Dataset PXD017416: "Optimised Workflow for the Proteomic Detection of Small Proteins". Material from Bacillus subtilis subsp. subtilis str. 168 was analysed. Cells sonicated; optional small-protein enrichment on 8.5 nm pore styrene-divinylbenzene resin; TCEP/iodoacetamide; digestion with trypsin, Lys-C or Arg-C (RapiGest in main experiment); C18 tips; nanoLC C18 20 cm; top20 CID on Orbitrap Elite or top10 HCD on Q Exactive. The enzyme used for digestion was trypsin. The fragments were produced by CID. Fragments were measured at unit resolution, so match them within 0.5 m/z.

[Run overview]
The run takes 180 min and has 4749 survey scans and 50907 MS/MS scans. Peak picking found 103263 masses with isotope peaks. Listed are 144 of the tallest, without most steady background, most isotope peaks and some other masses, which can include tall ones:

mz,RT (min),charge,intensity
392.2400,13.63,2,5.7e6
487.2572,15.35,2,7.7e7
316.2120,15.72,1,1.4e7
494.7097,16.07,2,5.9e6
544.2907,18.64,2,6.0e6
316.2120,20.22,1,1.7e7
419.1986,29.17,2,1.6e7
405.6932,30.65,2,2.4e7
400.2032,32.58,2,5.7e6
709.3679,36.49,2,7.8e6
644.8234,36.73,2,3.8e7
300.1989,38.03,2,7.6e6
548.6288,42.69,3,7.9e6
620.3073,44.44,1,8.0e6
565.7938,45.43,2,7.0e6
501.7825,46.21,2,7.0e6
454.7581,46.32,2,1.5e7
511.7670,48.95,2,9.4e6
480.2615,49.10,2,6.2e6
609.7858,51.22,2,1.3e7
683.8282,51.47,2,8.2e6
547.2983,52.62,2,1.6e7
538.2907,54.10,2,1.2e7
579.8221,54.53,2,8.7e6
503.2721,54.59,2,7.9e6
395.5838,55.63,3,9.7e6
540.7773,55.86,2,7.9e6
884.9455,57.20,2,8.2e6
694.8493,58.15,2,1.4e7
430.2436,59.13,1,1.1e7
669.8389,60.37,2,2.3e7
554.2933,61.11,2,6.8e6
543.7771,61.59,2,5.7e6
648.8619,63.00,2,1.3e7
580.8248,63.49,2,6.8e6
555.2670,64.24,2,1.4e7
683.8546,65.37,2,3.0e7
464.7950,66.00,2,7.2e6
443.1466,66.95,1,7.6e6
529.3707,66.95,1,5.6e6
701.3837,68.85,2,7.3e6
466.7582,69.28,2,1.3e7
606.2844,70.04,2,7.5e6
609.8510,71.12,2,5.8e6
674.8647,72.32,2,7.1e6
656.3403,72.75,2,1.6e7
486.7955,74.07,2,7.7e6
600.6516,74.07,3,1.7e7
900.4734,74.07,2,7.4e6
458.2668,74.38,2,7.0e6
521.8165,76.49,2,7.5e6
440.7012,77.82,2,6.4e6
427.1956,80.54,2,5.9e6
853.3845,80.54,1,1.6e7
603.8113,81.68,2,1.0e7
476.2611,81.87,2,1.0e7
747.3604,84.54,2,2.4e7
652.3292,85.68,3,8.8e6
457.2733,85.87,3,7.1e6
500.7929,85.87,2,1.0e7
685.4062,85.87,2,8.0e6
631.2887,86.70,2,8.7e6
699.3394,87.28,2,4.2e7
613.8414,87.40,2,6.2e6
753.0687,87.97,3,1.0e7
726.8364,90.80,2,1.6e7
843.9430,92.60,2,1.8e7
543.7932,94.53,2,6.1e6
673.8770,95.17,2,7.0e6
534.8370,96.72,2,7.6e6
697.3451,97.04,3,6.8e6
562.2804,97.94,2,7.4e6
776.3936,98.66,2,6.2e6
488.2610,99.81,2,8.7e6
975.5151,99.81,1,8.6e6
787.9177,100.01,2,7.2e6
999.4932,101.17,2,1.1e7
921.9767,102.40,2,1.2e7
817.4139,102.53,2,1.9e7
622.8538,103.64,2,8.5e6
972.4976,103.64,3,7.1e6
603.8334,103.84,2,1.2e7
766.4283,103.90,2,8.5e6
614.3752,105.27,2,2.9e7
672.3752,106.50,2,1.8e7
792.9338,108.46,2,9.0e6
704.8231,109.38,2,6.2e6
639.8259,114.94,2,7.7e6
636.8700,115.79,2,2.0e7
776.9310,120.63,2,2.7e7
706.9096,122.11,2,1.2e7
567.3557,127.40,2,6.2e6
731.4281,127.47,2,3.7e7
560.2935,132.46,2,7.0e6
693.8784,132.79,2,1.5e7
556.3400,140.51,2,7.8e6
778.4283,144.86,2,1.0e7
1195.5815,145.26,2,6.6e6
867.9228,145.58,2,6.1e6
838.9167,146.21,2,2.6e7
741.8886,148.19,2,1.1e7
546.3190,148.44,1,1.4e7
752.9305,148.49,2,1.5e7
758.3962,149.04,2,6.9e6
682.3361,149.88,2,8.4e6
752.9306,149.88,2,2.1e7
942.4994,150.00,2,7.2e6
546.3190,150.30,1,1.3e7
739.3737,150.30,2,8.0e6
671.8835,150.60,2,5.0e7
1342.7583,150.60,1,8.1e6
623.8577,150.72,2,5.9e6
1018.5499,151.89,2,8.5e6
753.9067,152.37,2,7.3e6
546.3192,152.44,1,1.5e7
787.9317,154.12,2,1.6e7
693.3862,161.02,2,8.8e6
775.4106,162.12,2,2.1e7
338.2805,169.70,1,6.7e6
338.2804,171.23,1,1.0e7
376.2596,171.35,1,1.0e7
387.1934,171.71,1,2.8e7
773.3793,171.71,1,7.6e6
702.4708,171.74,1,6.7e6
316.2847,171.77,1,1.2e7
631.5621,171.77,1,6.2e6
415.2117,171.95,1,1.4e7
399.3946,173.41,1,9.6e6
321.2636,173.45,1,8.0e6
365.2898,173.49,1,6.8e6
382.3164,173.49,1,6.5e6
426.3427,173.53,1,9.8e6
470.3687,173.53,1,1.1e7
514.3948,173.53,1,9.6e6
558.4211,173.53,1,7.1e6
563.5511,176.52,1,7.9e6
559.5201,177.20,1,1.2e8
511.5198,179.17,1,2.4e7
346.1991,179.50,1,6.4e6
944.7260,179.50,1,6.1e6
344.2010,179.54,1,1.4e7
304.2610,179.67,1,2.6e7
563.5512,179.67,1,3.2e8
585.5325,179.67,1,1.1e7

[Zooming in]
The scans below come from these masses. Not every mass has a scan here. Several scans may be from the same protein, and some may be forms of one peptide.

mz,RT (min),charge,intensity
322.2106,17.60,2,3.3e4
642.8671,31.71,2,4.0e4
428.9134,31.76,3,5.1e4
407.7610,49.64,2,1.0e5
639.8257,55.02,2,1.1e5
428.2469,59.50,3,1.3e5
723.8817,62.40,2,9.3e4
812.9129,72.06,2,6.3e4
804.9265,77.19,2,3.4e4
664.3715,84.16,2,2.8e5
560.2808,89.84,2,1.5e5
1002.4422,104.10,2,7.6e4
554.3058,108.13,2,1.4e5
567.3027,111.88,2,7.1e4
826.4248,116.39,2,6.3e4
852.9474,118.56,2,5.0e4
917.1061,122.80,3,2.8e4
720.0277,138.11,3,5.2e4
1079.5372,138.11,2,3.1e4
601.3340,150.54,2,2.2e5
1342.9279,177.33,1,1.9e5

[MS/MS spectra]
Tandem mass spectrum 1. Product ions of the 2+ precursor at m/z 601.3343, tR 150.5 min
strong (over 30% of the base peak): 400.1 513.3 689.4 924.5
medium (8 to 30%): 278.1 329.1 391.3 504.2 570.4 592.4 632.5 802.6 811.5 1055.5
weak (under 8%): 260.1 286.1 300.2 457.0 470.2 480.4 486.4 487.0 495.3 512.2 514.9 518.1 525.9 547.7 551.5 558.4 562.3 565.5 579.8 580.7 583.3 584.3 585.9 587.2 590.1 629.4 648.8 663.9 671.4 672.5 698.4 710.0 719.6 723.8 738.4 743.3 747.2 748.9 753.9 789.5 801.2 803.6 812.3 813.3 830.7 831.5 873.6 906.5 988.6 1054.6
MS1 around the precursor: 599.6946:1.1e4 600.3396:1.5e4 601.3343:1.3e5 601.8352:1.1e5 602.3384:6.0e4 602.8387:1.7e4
ID: (+43.01)-GLDALGQLLMK
Chance of being right: 0.90
Alternative assignments: n/a
Protein: Methyl-accepting chemotaxis protein McpC (mcpC, P54576)
Matched peaks: {"y2": 278.1, "b3": 329.1, "y3": 391.3, "b4": 400.1, "b5-H2O": 495.3, "y4": 504.2, "b5": 513.3, "y10²⁺": 551.5, "b6": 570.4, "precursor-H2O²⁺": 592.4, "y5": 632.5, "y6-NH3": 672.5, "y6": 689.4, "b7": 698.4, "y7": 802.6, "y7 iso1": 803.6, "b8": 811.5, "b8 iso1": 812.3, "y8": 873.6, "b9-H2O": 906.5, "b9": 924.5, "y9": 988.6, "b10": 1055.5}

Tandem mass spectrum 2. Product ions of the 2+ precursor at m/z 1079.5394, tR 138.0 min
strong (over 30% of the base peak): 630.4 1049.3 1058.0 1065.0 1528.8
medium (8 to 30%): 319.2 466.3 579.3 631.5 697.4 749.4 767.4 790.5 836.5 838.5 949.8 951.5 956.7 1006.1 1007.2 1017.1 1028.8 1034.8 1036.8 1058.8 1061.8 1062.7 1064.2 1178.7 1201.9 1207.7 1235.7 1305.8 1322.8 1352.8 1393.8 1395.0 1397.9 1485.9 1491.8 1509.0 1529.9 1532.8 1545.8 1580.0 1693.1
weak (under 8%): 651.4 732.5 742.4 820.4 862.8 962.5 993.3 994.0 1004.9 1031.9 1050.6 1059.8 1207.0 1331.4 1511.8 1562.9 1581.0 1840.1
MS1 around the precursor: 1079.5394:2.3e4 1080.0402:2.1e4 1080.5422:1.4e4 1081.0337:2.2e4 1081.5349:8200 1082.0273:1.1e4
ID: (+43.01)-GFAFLADASGNLLAHPSNQGK
Chance of being right: 0.90
Alternative assignments: n/a
Protein: Methyl-accepting chemotaxis protein McpC (mcpC, P54576)
Matched peaks: {"b3": 319.2, "b4": 466.3, "b5": 579.3, "y6": 630.4, "y6 iso1": 631.5, "y14²⁺": 697.4, "y7-H2O": 749.4, "y7": 767.4, "y16²⁺": 790.5, "y8-H2O": 820.4, "b8": 836.5, "y8": 838.5, "y9": 951.5, "b10-H2O": 962.5, "y11": 1178.7, "b12": 1207.7, "y12": 1235.7, "y13-NH3": 1305.8, "y13": 1322.8, "y14": 1393.8, "y14 iso1": 1395.0, "y15-NH3": 1491.8, "y15": 1509.0, "b15-NH3": 1511.8, "b15": 1528.8, "b15 iso1": 1529.9, "y16-NH3": 1562.9, "y16": 1580.0, "y16 iso1": 1581.0, "y17": 1693.1, "y18": 1840.1}

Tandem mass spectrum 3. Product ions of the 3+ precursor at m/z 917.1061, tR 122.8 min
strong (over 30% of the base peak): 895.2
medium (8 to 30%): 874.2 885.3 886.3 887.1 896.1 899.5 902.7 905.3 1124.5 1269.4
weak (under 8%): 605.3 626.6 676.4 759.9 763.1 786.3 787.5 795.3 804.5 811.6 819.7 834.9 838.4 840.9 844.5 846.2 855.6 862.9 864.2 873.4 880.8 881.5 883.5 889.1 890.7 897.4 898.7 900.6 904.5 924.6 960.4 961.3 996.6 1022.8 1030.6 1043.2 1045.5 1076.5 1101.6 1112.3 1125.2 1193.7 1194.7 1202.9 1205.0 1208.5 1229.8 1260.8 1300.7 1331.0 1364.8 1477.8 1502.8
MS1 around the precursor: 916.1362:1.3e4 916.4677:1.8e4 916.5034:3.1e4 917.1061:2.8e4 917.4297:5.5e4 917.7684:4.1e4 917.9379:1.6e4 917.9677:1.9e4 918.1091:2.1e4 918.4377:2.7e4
ID: (+43.01)-GQLFETFRGDGLC(+57.02)LSTPSGSTAYNK
Chance of being right: 0.25
Alternative assignments: another sequence or form, probability 0.75
Protein: NAD kinase 1 (ppnKA, O31612), if the peptide is right
Matched peaks: {"b15²⁺": 862.9, "b12": 1364.8}

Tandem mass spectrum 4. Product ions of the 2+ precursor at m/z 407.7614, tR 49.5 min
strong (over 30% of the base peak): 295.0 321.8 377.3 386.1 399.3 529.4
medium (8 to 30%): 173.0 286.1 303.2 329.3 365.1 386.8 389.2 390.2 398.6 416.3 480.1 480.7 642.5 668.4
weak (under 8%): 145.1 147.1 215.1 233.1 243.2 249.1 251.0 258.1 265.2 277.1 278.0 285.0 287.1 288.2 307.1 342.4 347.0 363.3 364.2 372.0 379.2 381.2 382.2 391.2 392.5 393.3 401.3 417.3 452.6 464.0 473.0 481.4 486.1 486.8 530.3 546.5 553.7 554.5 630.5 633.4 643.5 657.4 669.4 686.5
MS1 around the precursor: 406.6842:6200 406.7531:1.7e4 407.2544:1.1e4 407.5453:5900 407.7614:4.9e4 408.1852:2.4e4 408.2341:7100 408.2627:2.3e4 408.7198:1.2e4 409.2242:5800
ID: AGGVLVK(+43.01)K
Chance of being right: 0.35
Alternative assignments: GVKLELR, probability 0.15; another sequence or form, probability 0.50
The fragments do not clearly separate these candidates.
Protein: Uncharacterized transporter YetK (yetK, O31540), if the peptide is right
Matched peaks for the leading candidate: {"y1": 147.1, "b4": 285.0, "b7": 668.4, "y6": 686.5}

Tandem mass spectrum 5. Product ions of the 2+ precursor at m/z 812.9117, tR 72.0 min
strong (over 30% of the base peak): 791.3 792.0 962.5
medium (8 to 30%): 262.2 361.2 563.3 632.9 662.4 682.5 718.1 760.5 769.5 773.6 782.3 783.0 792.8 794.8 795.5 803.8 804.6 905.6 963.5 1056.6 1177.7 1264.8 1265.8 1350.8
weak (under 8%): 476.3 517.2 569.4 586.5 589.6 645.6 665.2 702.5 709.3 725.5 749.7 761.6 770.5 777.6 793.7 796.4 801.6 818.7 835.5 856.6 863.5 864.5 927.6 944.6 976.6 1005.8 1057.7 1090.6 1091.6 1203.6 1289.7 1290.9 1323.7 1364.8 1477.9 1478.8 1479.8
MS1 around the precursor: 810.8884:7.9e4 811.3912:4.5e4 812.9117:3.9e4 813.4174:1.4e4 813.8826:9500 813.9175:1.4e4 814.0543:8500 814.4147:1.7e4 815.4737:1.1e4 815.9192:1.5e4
ID: (+43.01)-FAVSSKGDQVSDTLK
Chance of being right: 0.85
Alternative assignments: another sequence or form, probability 0.15
Protein: NAD kinase 1 (ppnKA, O31612)
Matched peaks: {"b2": 262.2, "b3 or y3": 361.2, "y4": 476.3, "b5-H2O": 517.2, "y5": 563.3, "y11²⁺": 589.6, "y12²⁺ or b12²⁺": 632.9, "y6": 662.4, "y13²⁺": 682.5, "b7-H2O": 702.5, "y14²⁺": 718.1, "y7-NH3": 773.6, "precursor-H2O²⁺": 803.8, "b8": 835.5, "y8": 905.6, "y9-H2O": 944.6, "y9": 962.5, "y10": 1090.6, "y11": 1177.7, "y12 or b12": 1264.8, "b14": 1478.8, "b14 iso1": 1479.8}

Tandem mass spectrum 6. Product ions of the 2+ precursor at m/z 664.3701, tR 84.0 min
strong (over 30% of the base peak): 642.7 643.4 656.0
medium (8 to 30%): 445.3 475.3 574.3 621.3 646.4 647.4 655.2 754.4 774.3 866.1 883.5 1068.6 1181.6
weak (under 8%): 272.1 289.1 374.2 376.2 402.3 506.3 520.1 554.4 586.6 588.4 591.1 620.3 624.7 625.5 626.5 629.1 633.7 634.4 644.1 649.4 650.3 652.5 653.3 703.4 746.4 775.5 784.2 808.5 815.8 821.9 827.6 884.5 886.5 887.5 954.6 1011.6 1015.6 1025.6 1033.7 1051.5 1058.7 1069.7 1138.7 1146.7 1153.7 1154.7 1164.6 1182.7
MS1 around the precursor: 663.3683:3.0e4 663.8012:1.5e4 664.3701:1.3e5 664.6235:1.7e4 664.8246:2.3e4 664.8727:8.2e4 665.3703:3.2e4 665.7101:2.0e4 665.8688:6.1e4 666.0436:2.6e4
ID: (+43.01)-IRQIAEEAGGIK
Chance of being right: 0.80
Alternative assignments: another sequence or form, probability 0.20
Protein: Methyl-accepting chemotaxis protein McpC (mcpC, P54576), if the peptide is right
Matched peaks: {"y4": 374.2, "y5": 445.3, "b4": 554.4, "y6": 574.3, "b5": 625.5, "b5 iso1": 626.5, "precursor-H2O²⁺": 655.2, "y7": 703.4, "b6": 754.4, "y8": 774.3, "y8 iso1": 775.5, "b7": 883.5, "b7 iso1": 884.5, "b8": 954.6, "b9": 1011.6, "y10": 1015.6, "b10-NH3": 1051.5, "b10": 1068.6, "b10 iso1": 1069.7, "b11-NH3": 1164.6, "b11": 1181.6, "b11 iso1": 1182.7}

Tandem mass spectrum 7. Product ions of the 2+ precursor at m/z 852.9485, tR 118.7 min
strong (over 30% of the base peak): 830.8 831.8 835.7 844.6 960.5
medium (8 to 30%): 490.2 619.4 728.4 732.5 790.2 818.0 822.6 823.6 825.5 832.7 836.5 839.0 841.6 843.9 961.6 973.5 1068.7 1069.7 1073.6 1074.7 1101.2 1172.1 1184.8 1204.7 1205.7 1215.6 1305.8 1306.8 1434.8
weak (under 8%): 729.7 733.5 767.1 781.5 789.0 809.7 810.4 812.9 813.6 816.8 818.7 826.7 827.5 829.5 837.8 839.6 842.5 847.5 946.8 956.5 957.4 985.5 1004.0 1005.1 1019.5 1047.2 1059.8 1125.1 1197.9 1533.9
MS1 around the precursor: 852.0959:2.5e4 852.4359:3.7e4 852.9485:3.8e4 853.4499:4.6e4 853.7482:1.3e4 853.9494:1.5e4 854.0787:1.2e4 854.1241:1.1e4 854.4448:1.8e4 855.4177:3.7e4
ID: (+43.01)-KVETMLLDLENQTK
Chance of being right: 0.60
Alternative assignments: K(+43.01)VETMLLDLENQTK, probability 0.30
Localization is not certain.
Protein: Methyl-accepting chemotaxis protein McpC (mcpC, P54576)
Matched peaks for the leading candidate: {"y4": 490.2, "y5": 619.4, "b6-NH3": 728.4, "y6": 732.5, "y6 iso1": 733.5, "y7-H2O": 829.5, "precursor-H2O²⁺": 843.9, "y7": 847.5, "b8-NH3": 956.5, "y8": 960.5, "y8 iso1": 961.6, "b8": 973.5, "b9-H2O": 1068.7, "y9": 1073.6, "y9 iso1": 1074.7, "y10": 1204.7, "y10 iso1": 1205.7, "b10": 1215.6, "y11": 1305.8, "y11 iso1": 1306.8, "y12": 1434.8, "y13": 1533.9}

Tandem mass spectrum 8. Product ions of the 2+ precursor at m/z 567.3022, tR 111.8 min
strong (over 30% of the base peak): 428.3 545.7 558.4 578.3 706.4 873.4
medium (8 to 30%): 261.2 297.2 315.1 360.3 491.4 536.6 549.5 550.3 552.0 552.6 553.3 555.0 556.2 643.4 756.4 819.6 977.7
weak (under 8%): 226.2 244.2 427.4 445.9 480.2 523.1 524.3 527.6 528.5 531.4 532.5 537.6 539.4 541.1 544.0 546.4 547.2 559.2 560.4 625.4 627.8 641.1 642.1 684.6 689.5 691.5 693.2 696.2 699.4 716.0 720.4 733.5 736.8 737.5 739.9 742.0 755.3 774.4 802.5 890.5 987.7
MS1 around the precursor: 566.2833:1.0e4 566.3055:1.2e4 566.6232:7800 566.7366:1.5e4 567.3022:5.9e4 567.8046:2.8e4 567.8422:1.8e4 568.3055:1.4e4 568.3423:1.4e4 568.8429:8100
ID: (+43.01)-LSAIQSMVNK
Chance of being right: 0.90
Alternative assignments: n/a
Protein: Methyl-accepting chemotaxis protein McpC (mcpC, P54576)
Matched peaks: {"b2-H2O": 226.2, "y2": 261.2, "b3-H2O": 297.2, "b3": 315.1, "y3": 360.3, "b4": 428.3, "y4": 491.4, "b5-NH3": 539.4, "precursor-H2O²⁺": 558.4, "y5": 578.3, "b6-H2O": 625.4, "b6": 643.4, "y6": 706.4, "b7-H2O": 756.4, "b7": 774.4, "y7-NH3": 802.5, "y7": 819.6, "b8": 873.4, "y8": 890.5, "y9": 977.7}

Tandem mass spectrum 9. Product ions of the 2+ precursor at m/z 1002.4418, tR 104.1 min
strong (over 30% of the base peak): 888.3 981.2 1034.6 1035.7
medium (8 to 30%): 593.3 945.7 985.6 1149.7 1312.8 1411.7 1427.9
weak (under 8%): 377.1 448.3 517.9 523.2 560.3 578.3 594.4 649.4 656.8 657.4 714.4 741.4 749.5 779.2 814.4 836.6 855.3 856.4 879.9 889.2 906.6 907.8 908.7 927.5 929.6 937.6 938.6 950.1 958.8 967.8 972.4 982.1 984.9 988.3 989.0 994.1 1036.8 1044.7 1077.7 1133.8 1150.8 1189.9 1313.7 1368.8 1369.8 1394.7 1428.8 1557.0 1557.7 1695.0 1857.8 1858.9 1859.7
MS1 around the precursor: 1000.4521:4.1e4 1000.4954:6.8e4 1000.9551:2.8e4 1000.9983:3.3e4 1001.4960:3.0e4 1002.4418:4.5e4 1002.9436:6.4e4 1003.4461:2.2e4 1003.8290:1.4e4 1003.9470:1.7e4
ID: (+43.01)-ADFAEDYDPTSRPWYK
Chance of being right: 0.85
Alternative assignments: another sequence or form, probability 0.15
Protein: Methyl-accepting chemotaxis protein McpC (mcpC, P54576)
Matched peaks: {"b3": 377.1, "b4": 448.3, "y8²⁺": 517.9, "y4": 593.3, "y4 iso1": 594.4, "y11²⁺": 714.4, "y5": 749.5, "y12²⁺": 779.2, "y13²⁺": 814.4, "y6": 836.6, "b7": 855.3, "y14²⁺": 888.3, "y7": 937.6, "y15²⁺": 945.7, "y8": 1034.6, "y8 iso1": 1035.7, "y9": 1149.7, "y9 iso1": 1150.8, "y10": 1312.8, "y10 iso1": 1313.7, "b12-NH3": 1394.7, "b12": 1411.7, "y11": 1427.9, "y11 iso1": 1428.8, "y12": 1557.0, "b14": 1695.0, "b15": 1857.8, "b15 iso1": 1858.9}

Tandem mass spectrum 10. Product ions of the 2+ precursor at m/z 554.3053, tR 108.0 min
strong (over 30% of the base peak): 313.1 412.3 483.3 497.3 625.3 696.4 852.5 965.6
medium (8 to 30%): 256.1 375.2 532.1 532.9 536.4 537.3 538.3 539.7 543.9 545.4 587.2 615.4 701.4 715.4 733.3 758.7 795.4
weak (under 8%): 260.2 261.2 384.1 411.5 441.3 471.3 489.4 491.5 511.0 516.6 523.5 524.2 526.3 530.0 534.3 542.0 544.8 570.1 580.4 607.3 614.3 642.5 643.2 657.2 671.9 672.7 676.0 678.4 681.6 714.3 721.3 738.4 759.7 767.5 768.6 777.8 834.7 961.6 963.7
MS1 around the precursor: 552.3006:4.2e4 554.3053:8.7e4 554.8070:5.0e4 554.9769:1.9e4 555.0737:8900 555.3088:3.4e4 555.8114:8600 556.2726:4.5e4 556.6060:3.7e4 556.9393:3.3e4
ID: (+43.01)-VIGVASYDLK
Chance of being right: 0.90
Alternative assignments: n/a
Protein: Methyl-accepting chemotaxis protein McpC (mcpC, P54576)
Matched peaks: {"b2": 256.1, "y2": 260.2, "b3 or y5²⁺": 313.1, "y3": 375.2, "b4": 412.3, "b5": 483.3, "y4": 538.3, "precursor-H2O²⁺": 545.4, "y5-H2O": 607.3, "y5": 625.3, "y6-H2O": 678.4, "y6": 696.4, "b7-H2O": 715.4, "b7": 733.3, "y7": 795.4, "y8": 852.5, "b9": 961.6, "y9": 965.6}

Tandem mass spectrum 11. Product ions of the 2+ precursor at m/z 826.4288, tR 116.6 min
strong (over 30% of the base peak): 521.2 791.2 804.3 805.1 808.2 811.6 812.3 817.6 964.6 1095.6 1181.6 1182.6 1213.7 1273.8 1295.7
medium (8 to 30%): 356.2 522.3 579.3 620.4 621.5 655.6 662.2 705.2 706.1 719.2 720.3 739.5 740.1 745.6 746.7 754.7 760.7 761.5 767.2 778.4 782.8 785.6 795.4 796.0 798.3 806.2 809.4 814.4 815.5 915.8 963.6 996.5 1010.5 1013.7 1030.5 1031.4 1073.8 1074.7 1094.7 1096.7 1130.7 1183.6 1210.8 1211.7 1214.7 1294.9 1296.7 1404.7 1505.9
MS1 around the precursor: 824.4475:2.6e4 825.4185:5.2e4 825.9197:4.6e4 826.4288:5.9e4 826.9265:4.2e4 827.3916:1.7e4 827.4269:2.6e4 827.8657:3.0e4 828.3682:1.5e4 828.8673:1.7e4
ID: (+43.01)-TALISLSRGMAEMTK
Chance of being right: 0.30
Alternative assignments: another sequence or form, probability 0.70
Protein: Uncharacterized oxidoreductase YvrD (yvrD, O34782), if the peptide is right
Matched peaks: {"y5": 579.3, "y13²⁺": 719.2, "y14²⁺": 754.7, "y7": 767.2, "precursor-H2O²⁺": 817.6, "y9": 1010.5, "y11": 1210.8, "y11 iso1": 1211.7, "b12": 1273.8, "b13": 1404.7}

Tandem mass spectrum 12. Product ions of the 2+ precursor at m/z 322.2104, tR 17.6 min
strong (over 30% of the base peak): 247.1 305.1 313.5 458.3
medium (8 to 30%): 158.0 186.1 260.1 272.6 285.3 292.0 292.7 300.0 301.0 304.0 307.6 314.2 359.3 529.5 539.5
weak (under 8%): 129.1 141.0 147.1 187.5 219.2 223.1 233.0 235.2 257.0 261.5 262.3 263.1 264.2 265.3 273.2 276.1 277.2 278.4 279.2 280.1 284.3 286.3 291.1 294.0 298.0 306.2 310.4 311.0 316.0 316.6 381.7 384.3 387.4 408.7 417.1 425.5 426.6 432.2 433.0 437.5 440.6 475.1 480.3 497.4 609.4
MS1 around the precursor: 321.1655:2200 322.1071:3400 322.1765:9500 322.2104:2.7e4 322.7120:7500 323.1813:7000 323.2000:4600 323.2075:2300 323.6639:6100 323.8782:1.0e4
ID: AGGVLVK
Chance of being right: 0.80
Alternative assignments: another sequence or form, probability 0.20
Protein: Uncharacterized transporter YetK (yetK, O31540), if the peptide is right
Matched peaks: {"y1": 147.1, "b3": 186.1, "b4": 285.3, "precursor-H2O²⁺": 313.5, "y3": 359.3, "y4": 458.3}

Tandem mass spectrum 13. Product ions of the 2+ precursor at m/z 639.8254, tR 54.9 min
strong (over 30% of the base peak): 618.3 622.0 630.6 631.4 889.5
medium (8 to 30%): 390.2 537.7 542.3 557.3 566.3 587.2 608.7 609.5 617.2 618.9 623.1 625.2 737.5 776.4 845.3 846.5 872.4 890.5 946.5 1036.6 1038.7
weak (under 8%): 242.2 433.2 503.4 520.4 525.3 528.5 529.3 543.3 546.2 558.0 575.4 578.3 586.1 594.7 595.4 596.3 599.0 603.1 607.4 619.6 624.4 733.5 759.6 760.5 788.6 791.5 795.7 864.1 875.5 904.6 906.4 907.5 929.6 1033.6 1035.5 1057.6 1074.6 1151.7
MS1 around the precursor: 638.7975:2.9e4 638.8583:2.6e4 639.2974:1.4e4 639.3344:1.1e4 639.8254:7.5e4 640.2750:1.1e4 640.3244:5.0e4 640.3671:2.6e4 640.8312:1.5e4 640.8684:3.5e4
ID: (+43.01)-RVQDSFIGKGE
Chance of being right: 0.65
Alternative assignments: another sequence or form, probability 0.35
Protein: NAD kinase 1 (ppnKA, O31612), if the peptide is right
Matched peaks: {"y4": 390.2, "y5": 503.4, "b4-NH3": 525.3, "b9²⁺": 537.7, "b4": 542.3, "b4 iso1": 543.3, "b10²⁺": 566.3, "precursor-H2O²⁺": 630.6, "y7": 737.5, "b6": 776.4, "b7-NH3": 872.4, "b7": 889.5, "b7 iso1": 890.5, "b8": 946.5, "b9-NH3": 1057.6, "b9": 1074.6}

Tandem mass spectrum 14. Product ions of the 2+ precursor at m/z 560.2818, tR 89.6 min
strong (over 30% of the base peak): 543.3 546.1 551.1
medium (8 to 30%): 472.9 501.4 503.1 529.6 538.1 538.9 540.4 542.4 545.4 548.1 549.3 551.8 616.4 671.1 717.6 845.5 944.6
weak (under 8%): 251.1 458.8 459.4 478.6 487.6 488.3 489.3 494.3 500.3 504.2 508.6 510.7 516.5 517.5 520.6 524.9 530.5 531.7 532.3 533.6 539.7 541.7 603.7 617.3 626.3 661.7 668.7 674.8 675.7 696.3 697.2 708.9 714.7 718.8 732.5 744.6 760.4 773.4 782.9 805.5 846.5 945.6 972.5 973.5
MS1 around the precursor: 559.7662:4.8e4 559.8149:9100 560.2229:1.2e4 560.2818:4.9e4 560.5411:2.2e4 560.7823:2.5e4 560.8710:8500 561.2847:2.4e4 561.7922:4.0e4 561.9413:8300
ID: (+43.01)-C(+57.02)QVASEKVR
Chance of being right: 0.50
Alternative assignments: C(+57.02)QVASEK(+43.01)VR, probability 0.25; another sequence or form, probability 0.25
Localization is not certain.
Protein: NAD kinase 1 (ppnKA, O31612), if the peptide is right
Matched peaks for the leading candidate: {"precursor-H2O²⁺": 551.1}

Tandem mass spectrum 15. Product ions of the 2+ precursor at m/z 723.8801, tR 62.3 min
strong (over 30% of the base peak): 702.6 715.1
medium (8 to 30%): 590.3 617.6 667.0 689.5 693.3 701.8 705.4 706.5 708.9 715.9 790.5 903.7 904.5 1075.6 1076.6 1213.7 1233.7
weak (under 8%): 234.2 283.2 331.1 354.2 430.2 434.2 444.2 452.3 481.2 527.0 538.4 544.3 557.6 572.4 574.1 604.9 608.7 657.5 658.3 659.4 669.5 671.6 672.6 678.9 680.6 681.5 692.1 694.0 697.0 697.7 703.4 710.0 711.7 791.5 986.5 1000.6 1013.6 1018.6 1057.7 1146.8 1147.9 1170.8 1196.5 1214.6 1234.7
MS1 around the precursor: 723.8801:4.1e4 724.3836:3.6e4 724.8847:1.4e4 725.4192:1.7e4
ID: (+43.01)-AVSAGDLTVRAESK
Chance of being right: 0.90
Alternative assignments: n/a
Protein: Methyl-accepting chemotaxis protein McpC (mcpC, P54576)
Matched peaks: {"y2": 234.2, "b3-H2O": 283.2, "b4-H2O": 354.2, "y4": 434.2, "y8²⁺": 452.3, "y10²⁺": 538.4, "b6": 544.3, "y5-H2O": 572.4, "y5": 590.3, "y12²⁺": 617.6, "b7": 657.5, "y13²⁺": 667.0, "y6": 689.5, "precursor-H2O²⁺": 715.1, "y7": 790.5, "y7 iso1": 791.5, "y8": 903.7, "y8 iso1": 904.5, "y9-H2O": 1000.6, "b10": 1013.6, "y9": 1018.6, "y10-H2O": 1057.7, "y10": 1075.6, "y10 iso1": 1076.6, "y11": 1146.8, "y11 iso1": 1147.9, "b12": 1213.7, "b12 iso1": 1214.6, "y12": 1233.7, "y12 iso1": 1234.7}

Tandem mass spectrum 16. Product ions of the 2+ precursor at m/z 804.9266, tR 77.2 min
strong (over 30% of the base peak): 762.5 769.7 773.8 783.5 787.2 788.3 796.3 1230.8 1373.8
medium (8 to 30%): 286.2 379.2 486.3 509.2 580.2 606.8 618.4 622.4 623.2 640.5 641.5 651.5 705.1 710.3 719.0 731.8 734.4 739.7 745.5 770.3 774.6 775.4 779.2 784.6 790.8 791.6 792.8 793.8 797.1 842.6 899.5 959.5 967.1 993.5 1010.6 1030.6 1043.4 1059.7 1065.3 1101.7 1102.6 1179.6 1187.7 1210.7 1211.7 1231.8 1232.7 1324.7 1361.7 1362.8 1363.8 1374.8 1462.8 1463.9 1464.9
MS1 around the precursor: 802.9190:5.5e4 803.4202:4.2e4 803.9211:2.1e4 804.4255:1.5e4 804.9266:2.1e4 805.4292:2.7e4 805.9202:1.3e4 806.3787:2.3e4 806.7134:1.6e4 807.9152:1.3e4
ID: TALISLSRGMAEMTK
Chance of being right: 0.99
Alternative assignments: n/a
Protein: Uncharacterized oxidoreductase YvrD (yvrD, O34782)
Matched peaks: {"b3": 286.2, "y3": 379.2, "b5": 486.3, "y6": 710.3, "y13²⁺": 719.0, "precursor-H2O²⁺": 796.3, "b8": 842.6, "b9": 899.5, "y9-NH3": 993.5, "y9": 1010.6, "b10": 1030.6, "b11": 1101.7, "b11 iso1": 1102.6, "y11": 1210.7, "y11 iso1": 1211.7, "b12": 1230.8, "b12 iso1": 1231.8, "b13": 1361.7, "b13 iso1": 1362.8, "b14": 1462.8}

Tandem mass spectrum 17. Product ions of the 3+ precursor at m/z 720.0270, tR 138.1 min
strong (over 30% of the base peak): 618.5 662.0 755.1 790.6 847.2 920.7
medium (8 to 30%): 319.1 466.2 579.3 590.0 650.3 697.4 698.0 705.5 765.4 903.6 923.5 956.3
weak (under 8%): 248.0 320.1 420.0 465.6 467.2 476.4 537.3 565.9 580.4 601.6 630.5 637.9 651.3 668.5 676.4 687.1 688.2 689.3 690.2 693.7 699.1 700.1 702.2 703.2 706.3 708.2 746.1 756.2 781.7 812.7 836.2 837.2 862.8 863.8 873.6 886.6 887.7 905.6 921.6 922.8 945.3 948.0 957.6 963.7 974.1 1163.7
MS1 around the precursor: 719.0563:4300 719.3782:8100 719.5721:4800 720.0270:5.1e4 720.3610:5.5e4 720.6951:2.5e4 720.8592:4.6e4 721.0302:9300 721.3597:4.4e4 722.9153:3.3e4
Same neutral mass as scan 2, in a different charge state and at about the same time. Shared peaks include that scan's b3, b4, b5, y6, y14²⁺ and y16²⁺.
ID: (+43.01)-GFAFLADASGNLLAHPSNQGK
Chance of being right: 0.90
Alternative assignments: n/a
Protein: Methyl-accepting chemotaxis protein McpC (mcpC, P54576)
Matched peaks: {"b3": 319.1, "b4": 466.2, "b4 iso1": 467.2, "b5": 579.3, "b5 iso1": 580.4, "y11²⁺": 590.0, "y12²⁺": 618.5, "y6": 630.5, "b6": 650.3, "b6 iso1": 651.3, "y13²⁺": 662.0, "y14²⁺": 697.4, "y15²⁺": 755.1, "b7": 765.4, "y16²⁺": 790.6, "y17²⁺": 847.2, "y18²⁺": 920.7, "b9": 923.5, "y19²⁺": 956.3}

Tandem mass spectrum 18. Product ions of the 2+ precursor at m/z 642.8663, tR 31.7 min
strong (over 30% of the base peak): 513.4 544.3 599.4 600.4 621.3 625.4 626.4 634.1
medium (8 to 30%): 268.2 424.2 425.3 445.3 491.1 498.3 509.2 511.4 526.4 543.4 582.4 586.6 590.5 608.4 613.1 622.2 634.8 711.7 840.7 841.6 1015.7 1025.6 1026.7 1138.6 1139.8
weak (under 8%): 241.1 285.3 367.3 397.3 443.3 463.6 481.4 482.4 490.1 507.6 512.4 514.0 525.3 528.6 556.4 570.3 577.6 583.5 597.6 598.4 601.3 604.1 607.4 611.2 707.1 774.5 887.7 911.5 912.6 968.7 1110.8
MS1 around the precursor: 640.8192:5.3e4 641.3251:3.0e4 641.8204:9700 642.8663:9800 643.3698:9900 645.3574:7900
ID: IRQIAEEAGGIK
Chance of being right: 0.99
Alternative assignments: n/a
Protein: Methyl-accepting chemotaxis protein McpC (mcpC, P54576)
Matched peaks: {"y5": 445.3, "b4": 511.4, "b10²⁺": 513.4, "y6-H2O": 556.4, "b5": 582.4, "b5 iso1": 583.5, "y11²⁺": 586.6, "precursor-H2O²⁺": 634.1, "y8": 774.5, "b8": 911.5, "b9": 968.7, "y10": 1015.7, "b10": 1025.6, "b10 iso1": 1026.7, "b11": 1138.6, "b11 iso1": 1139.8}

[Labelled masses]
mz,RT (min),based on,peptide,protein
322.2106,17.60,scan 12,AGGVLVK (uncertain),"yetK, if the peptide is right"
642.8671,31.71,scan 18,IRQIAEEAGGIK,mcpC
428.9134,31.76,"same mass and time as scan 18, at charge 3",IRQIAEEAGGIK,mcpC
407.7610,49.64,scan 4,AGGVLVK(+43.01)K (only a guess),"yetK, if the peptide is right"
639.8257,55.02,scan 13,(+43.01)-RVQDSFIGKGE (uncertain),"ppnKA, if the peptide is right"
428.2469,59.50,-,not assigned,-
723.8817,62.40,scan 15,(+43.01)-AVSAGDLTVRAESK,mcpC
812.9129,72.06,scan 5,(+43.01)-FAVSSKGDQVSDTLK,ppnKA
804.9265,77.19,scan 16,TALISLSRGMAEMTK,yvrD
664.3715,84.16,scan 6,(+43.01)-IRQIAEEAGGIK (uncertain),"mcpC, if the peptide is right"
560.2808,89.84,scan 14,(+43.01)-C(+57.02)QVASEKVR (only a guess),"ppnKA, if the peptide is right"
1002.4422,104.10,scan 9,(+43.01)-ADFAEDYDPTSRPWYK,mcpC
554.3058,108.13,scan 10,(+43.01)-VIGVASYDLK,mcpC
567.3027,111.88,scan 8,(+43.01)-LSAIQSMVNK,mcpC
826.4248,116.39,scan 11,(+43.01)-TALISLSRGMAEMTK (only a guess),"yvrD, if the peptide is right"
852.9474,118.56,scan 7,(+43.01)-KVETMLLDLENQTK (site uncertain),mcpC
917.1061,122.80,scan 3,(+43.01)-GQLFETFRGDGLC(+57.02)LSTPSGSTAYNK (only a guess),"ppnKA, if the peptide is right"
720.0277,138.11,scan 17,(+43.01)-GFAFLADASGNLLAHPSNQGK,mcpC
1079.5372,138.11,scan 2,(+43.01)-GFAFLADASGNLLAHPSNQGK,mcpC
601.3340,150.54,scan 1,(+43.01)-GLDALGQLLMK,mcpC
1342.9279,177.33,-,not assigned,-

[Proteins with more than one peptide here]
- Scans 1, 2, 7, 8, 9, 10, 15, 17 and 18: 8 peptides of Methyl-accepting chemotaxis protein McpC (mcpC, P54576). These scans cover residues 122-137, 174-193, 200-220, 313-326, 412-423, 436-446 and 456-469 of its 655 residues. Scan 6 may belong here too.